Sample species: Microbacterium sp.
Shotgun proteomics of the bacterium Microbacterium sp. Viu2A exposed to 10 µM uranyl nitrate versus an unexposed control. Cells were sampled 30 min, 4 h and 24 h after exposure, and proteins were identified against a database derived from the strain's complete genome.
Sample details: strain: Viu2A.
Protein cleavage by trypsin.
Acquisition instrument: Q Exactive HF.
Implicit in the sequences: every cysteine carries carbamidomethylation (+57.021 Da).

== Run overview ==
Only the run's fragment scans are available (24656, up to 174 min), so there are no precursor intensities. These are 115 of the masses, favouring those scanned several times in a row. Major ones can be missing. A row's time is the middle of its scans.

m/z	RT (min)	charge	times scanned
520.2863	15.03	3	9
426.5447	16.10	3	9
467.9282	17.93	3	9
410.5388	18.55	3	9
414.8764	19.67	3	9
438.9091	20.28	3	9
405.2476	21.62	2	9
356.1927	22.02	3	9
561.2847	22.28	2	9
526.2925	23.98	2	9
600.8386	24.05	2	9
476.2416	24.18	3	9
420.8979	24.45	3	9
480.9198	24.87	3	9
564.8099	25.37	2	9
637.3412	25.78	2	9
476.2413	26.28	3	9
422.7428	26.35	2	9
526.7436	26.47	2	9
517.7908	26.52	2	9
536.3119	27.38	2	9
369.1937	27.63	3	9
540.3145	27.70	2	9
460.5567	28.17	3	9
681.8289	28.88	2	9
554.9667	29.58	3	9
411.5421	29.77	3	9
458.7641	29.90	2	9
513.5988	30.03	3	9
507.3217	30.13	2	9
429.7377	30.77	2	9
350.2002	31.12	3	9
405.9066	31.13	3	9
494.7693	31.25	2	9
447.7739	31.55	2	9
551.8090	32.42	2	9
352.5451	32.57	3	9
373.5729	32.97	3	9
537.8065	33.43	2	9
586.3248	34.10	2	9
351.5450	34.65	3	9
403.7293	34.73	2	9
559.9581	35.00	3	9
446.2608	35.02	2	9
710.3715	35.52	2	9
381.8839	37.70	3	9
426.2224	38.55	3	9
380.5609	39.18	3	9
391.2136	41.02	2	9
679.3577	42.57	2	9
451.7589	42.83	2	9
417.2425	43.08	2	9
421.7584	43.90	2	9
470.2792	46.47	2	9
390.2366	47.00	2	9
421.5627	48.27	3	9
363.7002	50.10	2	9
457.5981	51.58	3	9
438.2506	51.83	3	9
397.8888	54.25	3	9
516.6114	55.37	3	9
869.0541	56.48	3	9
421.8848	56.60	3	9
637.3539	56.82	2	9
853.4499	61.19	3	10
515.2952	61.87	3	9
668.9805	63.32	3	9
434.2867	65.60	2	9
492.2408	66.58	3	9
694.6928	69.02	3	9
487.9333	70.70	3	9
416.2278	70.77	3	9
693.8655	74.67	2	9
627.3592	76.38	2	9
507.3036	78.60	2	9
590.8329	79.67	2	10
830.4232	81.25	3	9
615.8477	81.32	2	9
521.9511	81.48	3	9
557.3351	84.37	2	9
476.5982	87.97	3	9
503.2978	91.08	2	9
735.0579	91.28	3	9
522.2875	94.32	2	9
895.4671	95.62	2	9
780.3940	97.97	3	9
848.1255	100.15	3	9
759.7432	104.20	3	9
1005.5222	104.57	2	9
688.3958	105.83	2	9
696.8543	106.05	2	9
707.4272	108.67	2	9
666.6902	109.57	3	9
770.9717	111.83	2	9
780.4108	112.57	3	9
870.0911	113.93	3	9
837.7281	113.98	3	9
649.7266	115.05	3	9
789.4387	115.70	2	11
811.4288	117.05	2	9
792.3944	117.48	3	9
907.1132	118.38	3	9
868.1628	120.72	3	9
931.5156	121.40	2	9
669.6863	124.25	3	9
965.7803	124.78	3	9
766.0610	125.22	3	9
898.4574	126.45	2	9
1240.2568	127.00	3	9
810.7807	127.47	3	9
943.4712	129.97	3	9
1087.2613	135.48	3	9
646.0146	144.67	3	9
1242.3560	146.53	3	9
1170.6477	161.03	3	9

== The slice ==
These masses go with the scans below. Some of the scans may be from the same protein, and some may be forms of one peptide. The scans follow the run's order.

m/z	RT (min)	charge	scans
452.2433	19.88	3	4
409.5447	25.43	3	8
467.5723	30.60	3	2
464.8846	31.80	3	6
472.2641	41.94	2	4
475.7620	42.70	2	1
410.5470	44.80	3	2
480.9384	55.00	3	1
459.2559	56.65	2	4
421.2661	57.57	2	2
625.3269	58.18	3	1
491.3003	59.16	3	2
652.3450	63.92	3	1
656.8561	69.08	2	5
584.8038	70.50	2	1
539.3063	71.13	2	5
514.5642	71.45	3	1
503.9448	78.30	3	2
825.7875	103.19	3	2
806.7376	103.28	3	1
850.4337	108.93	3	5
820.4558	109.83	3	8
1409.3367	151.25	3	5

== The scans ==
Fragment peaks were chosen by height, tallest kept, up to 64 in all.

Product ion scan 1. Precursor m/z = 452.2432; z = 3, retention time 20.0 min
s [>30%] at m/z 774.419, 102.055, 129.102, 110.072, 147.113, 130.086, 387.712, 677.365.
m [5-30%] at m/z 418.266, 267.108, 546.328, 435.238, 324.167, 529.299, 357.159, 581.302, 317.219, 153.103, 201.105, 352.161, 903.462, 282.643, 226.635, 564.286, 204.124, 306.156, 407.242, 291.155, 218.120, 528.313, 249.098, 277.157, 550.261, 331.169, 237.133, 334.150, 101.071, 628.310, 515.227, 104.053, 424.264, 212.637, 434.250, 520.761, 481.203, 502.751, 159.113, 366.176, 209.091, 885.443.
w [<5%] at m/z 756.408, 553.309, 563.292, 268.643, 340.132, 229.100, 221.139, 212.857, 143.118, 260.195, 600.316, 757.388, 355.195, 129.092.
Fragment matches: y7 (774.42), E immonium (102.06), y1-H2O (129.10), H immonium (110.07), y1 (147.11), y1-NH3 (130.09), y7²⁺ (387.71), y6 (677.37), y4 (418.27), internal-HE (267.11), y5 (546.33), b4-NH3 (435.24), internal-SVH (324.17), y5-NH3 (529.30), internal-PMQ (357.16), b5 (581.30), y3 (317.22), internal-PM-CO (201.11), y8 (903.46), b5-NH3²⁺ (282.64), b4²⁺ (226.64), internal-SVH-H2O (306.16), b5²⁺ (291.16), b4-NH3²⁺ (218.12), y5-H2O (528.31), internal-HE-H2O (249.10), b6-NH3²⁺ (331.17), internal-VH (237.13), Q immonium (101.07), internal-PMQTGI (628.31), internal-PMQTG (515.23), M immonium (104.05), b4-H2O (434.25), y9²⁺ (520.76), y3²⁺ (159.11), internal-VHE (366.18), y8-H2O (885.44), y7-H2O (756.41), a5 (553.31), b5-H2O (563.29), internal-PM (229.10), y2 (260.20), y7-NH3 (757.39)
What it could be:
- KSVHEPMQTGIK (secure)

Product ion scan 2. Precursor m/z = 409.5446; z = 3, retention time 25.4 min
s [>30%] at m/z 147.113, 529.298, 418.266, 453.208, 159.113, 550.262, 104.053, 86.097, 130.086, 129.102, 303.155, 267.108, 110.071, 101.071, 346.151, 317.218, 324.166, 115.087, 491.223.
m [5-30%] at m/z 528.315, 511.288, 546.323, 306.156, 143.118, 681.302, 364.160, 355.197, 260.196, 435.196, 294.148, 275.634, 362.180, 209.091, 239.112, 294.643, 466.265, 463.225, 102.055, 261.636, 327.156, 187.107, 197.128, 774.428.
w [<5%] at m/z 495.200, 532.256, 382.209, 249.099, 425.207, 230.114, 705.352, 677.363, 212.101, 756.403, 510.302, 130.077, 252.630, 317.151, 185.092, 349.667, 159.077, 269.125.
Relative to scan 1, this peptide measures about 128.10 Da lighter. Recurring here: scan 1's y1, y2, y3, y3²⁺, y4, y5 and y6. Shifted by that mass: scan 1's b5 to 453.21 (b4 here).
Fragment matches: y1 (147.11), y5-NH3 (529.30), y4 (418.27), b4 (453.21), y3²⁺ (159.11), b5 (550.26), M immonium (104.05), L/I immonium (86.10), y1-NH3 (130.09), y1-H2O (129.10), internal-HE (267.11), H immonium (110.07), Q immonium (101.07), internal-HEP-H2O (346.15), y3 (317.22), b3 (324.17), y5-H2O (528.32), y5 (546.32), b3-H2O (306.16), b6 (681.30), internal-HEP (364.16), y2 (260.20), b4-H2O (435.20), b5²⁺ (275.63), internal-HE-CO (239.11), E immonium (102.06), b2 (187.11), internal-HEPM (495.20), b5-H2O (532.26), internal-HE-H2O (249.10), internal-QT (230.11), y6 (677.36), internal-QT-H2O (212.10), y7-H2O (756.40), internal-TG (159.08)
What it could be:
- SVHEPMQTGIK (secure)

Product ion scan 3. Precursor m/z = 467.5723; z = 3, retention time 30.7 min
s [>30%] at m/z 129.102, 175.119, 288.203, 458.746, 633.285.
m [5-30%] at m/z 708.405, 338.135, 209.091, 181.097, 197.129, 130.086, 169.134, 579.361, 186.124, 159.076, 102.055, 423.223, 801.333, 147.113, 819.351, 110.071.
Fragment matches: y1 (175.12), y2 (288.20), y5 (633.29), b2 (186.12), y7-H2O (801.33), y7 (819.35)
What it could be:
- GKPVTVDADDDIR (probable)

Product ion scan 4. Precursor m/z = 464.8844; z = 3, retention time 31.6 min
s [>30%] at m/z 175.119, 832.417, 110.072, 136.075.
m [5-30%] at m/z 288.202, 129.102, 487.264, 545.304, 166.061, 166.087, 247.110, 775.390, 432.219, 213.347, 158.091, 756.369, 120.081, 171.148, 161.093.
Fragment matches: nothing assigned
What it could be: unassigned

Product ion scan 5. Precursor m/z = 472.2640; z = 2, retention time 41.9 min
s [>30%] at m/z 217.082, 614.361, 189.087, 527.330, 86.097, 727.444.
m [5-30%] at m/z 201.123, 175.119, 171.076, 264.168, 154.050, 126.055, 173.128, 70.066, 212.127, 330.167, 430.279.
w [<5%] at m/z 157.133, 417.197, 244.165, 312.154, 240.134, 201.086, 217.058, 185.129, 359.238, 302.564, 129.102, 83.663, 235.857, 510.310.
Fragment matches: b2 (217.08), y6 (614.36), a2 (189.09), y5 (527.33), L/I immonium (86.10), y7 (727.44), internal-IS (201.12), y1 (175.12), y5²⁺ (264.17), internal-IS-CO (173.13), P immonium (70.07), b3 (330.17), y4 (430.28), internal-AL-CO (157.13), b4 (417.20), b3-H2O (312.15), internal-PAA (240.13), internal-AL (185.13), y3 (359.24)
What it could be:
- SEISPAALR (secure)

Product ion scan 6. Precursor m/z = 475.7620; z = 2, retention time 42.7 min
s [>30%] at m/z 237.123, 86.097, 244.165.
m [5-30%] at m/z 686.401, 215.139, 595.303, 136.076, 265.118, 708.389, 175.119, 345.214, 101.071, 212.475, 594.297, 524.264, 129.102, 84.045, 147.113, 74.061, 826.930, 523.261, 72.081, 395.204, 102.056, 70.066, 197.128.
Fragment matches: a2 (237.12), L/I immonium (86.10), y2 (244.17), y6 (686.40), internal-LT (215.14), Y immonium (136.08), b2 (265.12), y3 (345.21), y1-H2O (129.10), E-H2O immonium (84.05), y1 (147.11), a1 (74.06), V immonium (72.08), E immonium (102.06), P immonium (70.07), internal-LT-H2O (197.13)
What it could be:
- TYEVLTPK (probable)

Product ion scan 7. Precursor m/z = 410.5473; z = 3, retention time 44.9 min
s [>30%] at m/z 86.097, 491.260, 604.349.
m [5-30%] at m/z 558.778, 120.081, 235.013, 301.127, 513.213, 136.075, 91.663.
Fragment matches: L/I immonium (86.10), y5 (491.26), y6 (604.35), y10²⁺ (558.78), internal-YH (301.13), internal-PDYH (513.21), Y immonium (136.08)
What it could be:
- LPDYHLSTAGR (probable)

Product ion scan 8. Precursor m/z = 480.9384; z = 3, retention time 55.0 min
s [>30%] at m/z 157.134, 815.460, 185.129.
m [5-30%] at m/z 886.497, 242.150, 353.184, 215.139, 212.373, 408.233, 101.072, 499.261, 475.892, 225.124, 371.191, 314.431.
Fragment matches: a2 (157.13), y7 (815.46), b2 (185.13), y8 (886.50), internal-LQ (242.15), internal-ELQ-H2O (353.18), y7²⁺ (408.23), Q immonium (101.07), y9-NH3²⁺ (499.26), internal-ELQ (371.19)
What it could be:
- ALELQAPGVMQRK (probable)

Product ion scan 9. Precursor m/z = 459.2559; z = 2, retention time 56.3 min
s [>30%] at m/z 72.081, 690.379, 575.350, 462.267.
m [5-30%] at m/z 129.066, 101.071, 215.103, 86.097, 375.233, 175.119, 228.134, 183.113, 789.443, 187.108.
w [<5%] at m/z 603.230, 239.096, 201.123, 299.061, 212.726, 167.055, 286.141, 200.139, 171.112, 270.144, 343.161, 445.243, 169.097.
Fragment matches: V immonium (72.08), y6 (690.38), y5 (575.35), y4 (462.27), b2 (129.07), a2 (101.07), internal-VD (215.10), L/I immonium (86.10), y3 (375.23), y1 (175.12), b3 (228.13), internal-LS-H2O (183.11), y7 (789.44), internal-VD-CO (187.11), internal-LS (201.12), internal-AVD (286.14), a3 (200.14), internal-AV (171.11), b4 (343.16), y4-NH3 (445.24)
What it could be:
- GAVDLSSLR (secure)

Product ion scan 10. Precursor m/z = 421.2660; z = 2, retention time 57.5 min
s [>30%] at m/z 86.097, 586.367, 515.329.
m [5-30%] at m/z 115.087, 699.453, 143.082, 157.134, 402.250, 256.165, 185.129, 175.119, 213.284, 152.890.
Fragment matches: L/I immonium (86.10), y5 (586.37), y4 (515.33), a2 (115.09), y6 (699.45), b2 (143.08), internal-AL-CO (157.13), y3 (402.25), b3 (256.17), internal-AL (185.13), y1 (175.12)
What it could be:
- AALALNIR (secure)

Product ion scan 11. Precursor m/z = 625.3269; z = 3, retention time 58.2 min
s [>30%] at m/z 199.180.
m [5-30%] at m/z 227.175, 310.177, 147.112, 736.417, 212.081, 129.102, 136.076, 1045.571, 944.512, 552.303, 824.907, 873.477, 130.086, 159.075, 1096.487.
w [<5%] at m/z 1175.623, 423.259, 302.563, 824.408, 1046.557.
Fragment matches: a2 (199.18), b2 (227.18), y2 (310.18), y1 (147.11), y6 (736.42), y1-H2O (129.10), Y immonium (136.08), y9 (1045.57), y8 (944.51), y4 (552.30), y16²⁺ isotope (824.91), y7 (873.48), y1-NH3 (130.09), internal-TG (159.08), y3 (423.26), y16²⁺ (824.41)
What it could be:
- IITGGGSNETAHAIELYK (secure)

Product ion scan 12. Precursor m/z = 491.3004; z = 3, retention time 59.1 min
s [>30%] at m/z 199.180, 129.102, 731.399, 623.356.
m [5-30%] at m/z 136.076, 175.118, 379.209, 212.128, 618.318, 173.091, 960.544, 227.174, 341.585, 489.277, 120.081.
Fragment matches: a2 (199.18), y6 (731.40), y11²⁺ (623.36), y1 (175.12), y5 (618.32), internal-TA (173.09), y8 (960.54), b2 (227.17), y4 (489.28)
What it could be:
- LLTALTKLEKGER (secure)

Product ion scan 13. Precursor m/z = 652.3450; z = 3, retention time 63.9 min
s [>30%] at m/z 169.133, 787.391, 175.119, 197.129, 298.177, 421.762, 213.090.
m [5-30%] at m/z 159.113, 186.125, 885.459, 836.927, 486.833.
Fragment matches: internal-PV-CO (169.13), y14²⁺ (787.39), y1 (175.12), internal-PV (197.13), internal-PVT (298.18), y7²⁺ (421.76), b2 (186.13), y16²⁺ (885.46), y15²⁺ (836.93)
What it could be:
- GKPVTVDADDDIRVALDR (probable)

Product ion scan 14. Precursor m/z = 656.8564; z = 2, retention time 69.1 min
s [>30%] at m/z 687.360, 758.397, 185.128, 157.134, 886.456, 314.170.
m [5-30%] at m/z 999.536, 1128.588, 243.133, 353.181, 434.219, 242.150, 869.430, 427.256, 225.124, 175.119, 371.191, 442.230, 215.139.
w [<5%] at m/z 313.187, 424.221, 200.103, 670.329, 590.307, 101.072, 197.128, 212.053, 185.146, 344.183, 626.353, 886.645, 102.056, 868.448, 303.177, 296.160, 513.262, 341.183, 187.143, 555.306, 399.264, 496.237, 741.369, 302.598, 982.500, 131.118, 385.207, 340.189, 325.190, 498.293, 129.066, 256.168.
Against scan 8, the neutral mass is about 128.10 Da lighter. Recurring here: that scan's b2. Moved by the same mass, divided by the ion's charge: that scan's y7 to 687.36 (y6 here), y7²⁺ to 344.18 (y6²⁺ here), y8 to 758.40 (y7 here).
Fragment matches: y6 (687.36), y7 (758.40), b2 (185.13), a2 (157.13), y8 (886.46), b3 (314.17), y9 (999.54), y10 (1128.59), internal-LE (243.13), y3 (434.22), internal-LQ (242.15), y8-NH3 (869.43), b4 (427.26), internal-LE-H2O (225.12), y1 (175.12), y7-NH3²⁺ (371.19), internal-ELQA (442.23), internal-LE-CO (215.14), internal-LQA (313.19), internal-QA (200.10), y6-NH3 (670.33), y5 (590.31), Q immonium (101.07), y6²⁺ (344.18), b6 (626.35), E immonium (102.06), y2 (303.18), b3-H2O (296.16), y7-NH3 (741.37)
What it could be:
- ALELQAPGVMQR (secure)

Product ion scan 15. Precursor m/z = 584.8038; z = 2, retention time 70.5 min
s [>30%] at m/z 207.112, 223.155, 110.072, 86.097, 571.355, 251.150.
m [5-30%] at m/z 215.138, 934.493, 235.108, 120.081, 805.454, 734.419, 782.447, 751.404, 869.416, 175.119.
Fragment matches: a2 (207.11), L/I immonium (86.10), y5 (571.36), y8 (934.49), b2 (235.11), F immonium (120.08), y7 (805.45), y6 (734.42), y1 (175.12)
What it could be:
- SFEAYPSLVR (secure)

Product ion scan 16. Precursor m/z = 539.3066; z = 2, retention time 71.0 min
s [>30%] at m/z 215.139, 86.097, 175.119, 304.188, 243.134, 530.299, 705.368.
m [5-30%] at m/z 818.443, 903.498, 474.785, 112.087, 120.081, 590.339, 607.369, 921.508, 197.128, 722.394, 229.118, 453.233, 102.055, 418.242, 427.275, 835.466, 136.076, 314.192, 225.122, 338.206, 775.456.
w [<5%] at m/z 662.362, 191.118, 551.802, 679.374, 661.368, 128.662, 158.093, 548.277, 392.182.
Fragment matches: a2 (215.14), L/I immonium (86.10), y1 (175.12), y4²⁺ (304.19), b2 (243.13), precursor-H2O²⁺ (530.30), y5-NH3 (705.37), b7 (903.50), y7²⁺ (474.79), R-NH3 immonium (112.09), y4-NH3 (590.34), y4 (607.37), y5 (722.39), internal-LD (229.12), b4-H2O (453.23), a1 (102.06), y6²⁺ (418.24), y3-NH3 (427.28), Y immonium (136.08), y2-NH3 (314.19), b2-H2O (225.12), b3-H2O (338.21), y1-NH3 (158.09), internal-LDY (392.18)
What it could be:
- ELLDYLRR (secure)

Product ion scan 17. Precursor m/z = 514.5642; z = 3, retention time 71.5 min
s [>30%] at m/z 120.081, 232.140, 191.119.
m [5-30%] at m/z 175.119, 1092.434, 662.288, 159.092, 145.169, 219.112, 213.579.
Fragment matches: F immonium (120.08), y2 (232.14), a2 (191.12), y1 (175.12), y11²⁺ (662.29), W immonium (159.09), b2 (219.11)
What it could be:
- AFDGEWADRFDGR (probable)

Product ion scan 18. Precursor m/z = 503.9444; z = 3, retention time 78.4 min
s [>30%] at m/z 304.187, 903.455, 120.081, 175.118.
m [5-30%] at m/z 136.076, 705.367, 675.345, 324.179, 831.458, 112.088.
Compared with scan 16, the neutral mass is about 432.21 Da heavier. Shared peaks include that scan's y1 and y4²⁺. Moved by the same mass: scan 16's b2 to 675.35 (b5 here).
Fragment matches: y4²⁺ (304.19), b7 (903.46), F immonium (120.08), y1 (175.12), Y immonium (136.08), y5-NH3 (705.37), b5 (675.35), R-NH3 immonium (112.09)
What it could be:
- FERELLDYLRR (probable)

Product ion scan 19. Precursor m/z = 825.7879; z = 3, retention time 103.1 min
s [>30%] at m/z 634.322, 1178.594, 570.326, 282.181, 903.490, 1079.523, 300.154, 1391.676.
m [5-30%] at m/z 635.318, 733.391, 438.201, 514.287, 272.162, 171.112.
Fragment matches: y6 (634.32), b11 (1178.59), y6-CH4SO (570.33), internal-PLA (282.18), y9 (903.49), b10 (1079.52), y7 (733.39), y4 (438.20), b3 (272.16), b2 (171.11)
What it could be:
- VATVAWANHEVPLALGIVPVGM(+15.99)SK (probable)

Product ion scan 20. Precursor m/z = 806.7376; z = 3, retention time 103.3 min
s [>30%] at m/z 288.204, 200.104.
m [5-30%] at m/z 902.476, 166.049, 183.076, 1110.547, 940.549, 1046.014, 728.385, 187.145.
Fragment matches: y2 (288.20), b2 (200.10), b2-NH3 (183.08), y8 (940.55), y6 (728.39)
What it could be:
- AQESAEPFAERFDLVPEVDIR (uncertain)

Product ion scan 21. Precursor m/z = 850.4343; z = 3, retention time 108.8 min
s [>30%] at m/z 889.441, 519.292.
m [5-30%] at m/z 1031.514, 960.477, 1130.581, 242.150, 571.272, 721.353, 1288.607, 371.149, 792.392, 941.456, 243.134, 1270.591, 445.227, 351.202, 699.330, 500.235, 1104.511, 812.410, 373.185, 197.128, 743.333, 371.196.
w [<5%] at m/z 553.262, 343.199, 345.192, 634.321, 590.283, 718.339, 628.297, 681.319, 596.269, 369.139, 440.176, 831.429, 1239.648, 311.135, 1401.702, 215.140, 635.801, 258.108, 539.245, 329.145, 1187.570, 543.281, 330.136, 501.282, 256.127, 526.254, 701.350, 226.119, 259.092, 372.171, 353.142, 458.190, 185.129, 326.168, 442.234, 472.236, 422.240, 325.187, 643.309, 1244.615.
Fragment matches: y9 (889.44), y5 (519.29), y11 (1031.51), y10 (960.48), y12 (1130.58), b3 (242.15), b6 (571.27), y7 (721.35), b13-H2O (1288.61), y8 (792.39), b10 (941.46), internal-LE (243.13), y9²⁺ (445.23), y3 (351.20), b8 (699.33), b5 (500.24), b11 (1104.51), b9 (812.41), internal-PAGF (373.19), internal-TI-H2O (197.13), b4 (371.20), b6-H2O (553.26), a4 (343.20), y6 (634.32), b7 (628.30), b8-H2O (681.32), internal-TI (215.14), internal-EAG (258.11), internal-PASDPA (539.25), internal-EAGA (329.15), a6 (543.28), internal-PAS (256.13), internal-PAG (226.12), internal-EE (259.09), internal-AL (185.13), y4 (422.24)
What it could be:
- GALEEAGALEYTTIVAAPASDPAGFK (secure)

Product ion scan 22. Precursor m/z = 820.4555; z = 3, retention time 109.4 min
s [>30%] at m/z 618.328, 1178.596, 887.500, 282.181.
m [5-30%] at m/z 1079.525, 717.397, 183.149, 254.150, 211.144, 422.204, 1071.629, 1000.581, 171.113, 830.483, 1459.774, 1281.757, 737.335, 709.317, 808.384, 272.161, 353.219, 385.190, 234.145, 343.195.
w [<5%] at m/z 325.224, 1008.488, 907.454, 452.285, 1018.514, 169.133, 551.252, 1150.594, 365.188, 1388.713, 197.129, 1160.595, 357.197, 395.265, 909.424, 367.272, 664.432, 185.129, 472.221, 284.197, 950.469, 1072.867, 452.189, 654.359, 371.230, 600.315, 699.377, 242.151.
Against scan 19, this peptide measures about 16.00 Da lighter. The peaks in common include that scan's b2, b3, b10 and b11. Moved by the same mass: scan 19's y4 to 422.20, y6 to 618.33, y7 to 717.40, y9 to 887.50.
Fragment matches: y6 (618.33), b11 (1178.60), y9 (887.50), internal-PLA (282.18), b10 (1079.53), y7 (717.40), internal-PL-CO (183.15), b3-H2O (254.15), internal-PL (211.14), y4 (422.20), y11 (1071.63), y10 (1000.58), b2 (171.11), y8 (830.48), b14 (1459.77), y13 (1281.76), b3 (272.16), b4-H2O (353.22), internal-PVGM (385.19), y2 (234.15), internal-ATVA (343.20), internal-PLALG (452.29), internal-VP-CO (169.13), a11 (1150.59), y3 (365.19), b13 (1388.71), internal-VP (197.13), b11-H2O (1160.60), internal-PLAL (395.27), internal-LA (185.13), internal-PVGMS (472.22), internal-LGI (284.20), b9 (950.47), internal-ANHE (452.19), b4 (371.23), y6-H2O (600.32), b7 (699.38), internal-ALG (242.15)
What it could be:
- VATVAWANHEVPLALGIVPVGMSK (secure)

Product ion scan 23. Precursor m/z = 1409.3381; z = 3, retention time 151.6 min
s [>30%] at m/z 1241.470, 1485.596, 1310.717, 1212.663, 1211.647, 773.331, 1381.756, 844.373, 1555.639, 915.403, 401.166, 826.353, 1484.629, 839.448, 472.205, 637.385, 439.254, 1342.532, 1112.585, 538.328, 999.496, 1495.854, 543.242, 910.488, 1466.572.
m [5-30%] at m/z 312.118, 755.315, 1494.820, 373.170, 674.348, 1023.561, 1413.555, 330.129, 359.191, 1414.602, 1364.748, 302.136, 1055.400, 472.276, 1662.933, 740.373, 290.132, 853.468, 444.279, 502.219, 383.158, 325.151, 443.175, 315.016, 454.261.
Fragment matches: nothing assigned
What it could be: none found

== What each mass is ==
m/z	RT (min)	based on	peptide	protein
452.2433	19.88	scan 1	KSVHEPMQTGIK	atpA
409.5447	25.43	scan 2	SVHEPMQTGIK	atpA
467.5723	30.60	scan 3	GKPVTVDADDDIR	CBS domain-containing protein (A0ACD4B471)
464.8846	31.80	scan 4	unknown	-
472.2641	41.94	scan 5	SEISPAALR	Tetratricopeptide repeat protein (A0AAD4A074)
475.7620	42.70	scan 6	TYEVLTPK	Aldehyde dehydrogenase family protein (A0ACD4BA04)
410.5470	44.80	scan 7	LPDYHLSTAGR	Histidine phosphatase family protein (A0A4Y4B5Z6)
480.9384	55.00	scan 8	ALELQAPGVMQRK	atpA
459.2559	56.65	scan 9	GAVDLSSLR	Tetratricopeptide repeat protein (A0AAD4A074)
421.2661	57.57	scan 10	AALALNIR	Glycosyltransferase family 2 protein (A0ACD4B2H2)
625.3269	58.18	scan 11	IITGGGSNETAHAIELYK	dapA
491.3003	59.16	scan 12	LLTALTKLEKGER	L-glutamate gamma-semialdehyde dehydrogenase (A0AAD3ZZ11)
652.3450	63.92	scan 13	GKPVTVDADDDIRVALDR	CBS domain-containing protein (A0ACD4B471)
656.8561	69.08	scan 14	ALELQAPGVMQR	atpA
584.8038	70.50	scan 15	SFEAYPSLVR	hisC
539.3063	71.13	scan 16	ELLDYLRR	atpA
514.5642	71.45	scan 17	AFDGEWADRFDGR	trmB
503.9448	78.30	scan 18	FERELLDYLRR	atpA
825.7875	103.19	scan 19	VATVAWANHEVPLALGIVPVGM(+15.99)SK	Iron-siderophore ABC transporter substrate-binding protein (A0AAD3X0G7)
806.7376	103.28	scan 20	AQESAEPFAERFDLVPEVDIR (uncertain)	Histidine phosphatase family protein (A0A4Y4B5Z6), if the peptide is right
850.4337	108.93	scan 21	GALEEAGALEYTTIVAAPASDPAGFK	atpA
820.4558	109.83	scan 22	VATVAWANHEVPLALGIVPVGMSK	Iron-siderophore ABC transporter substrate-binding protein (A0AAD3X0G7)
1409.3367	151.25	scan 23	unknown	-

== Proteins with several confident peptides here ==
- Scans 1, 2, 8, 14, 16, 18 and 21: 7 peptides of F0F1 ATP synthase subunit alpha (atpA, A0ACD4B1R8, Microbacterium maritypicum). These scans cover residues 132-155, 222-247 and 468-478 of its 546 residues.
- Scans 3 and 13: 2 peptides of CBS domain-containing protein (NMQ05_15135, A0ACD4B471, Microbacterium maritypicum). These scans cover residues 76-93 of its 137 residues.
- Scans 5 and 9: 2 peptides of Tetratricopeptide repeat protein (F6W70_07775, A0AAD4A074, Microbacterium maritypicum). These scans cover residues 2-19 of its 307 residues.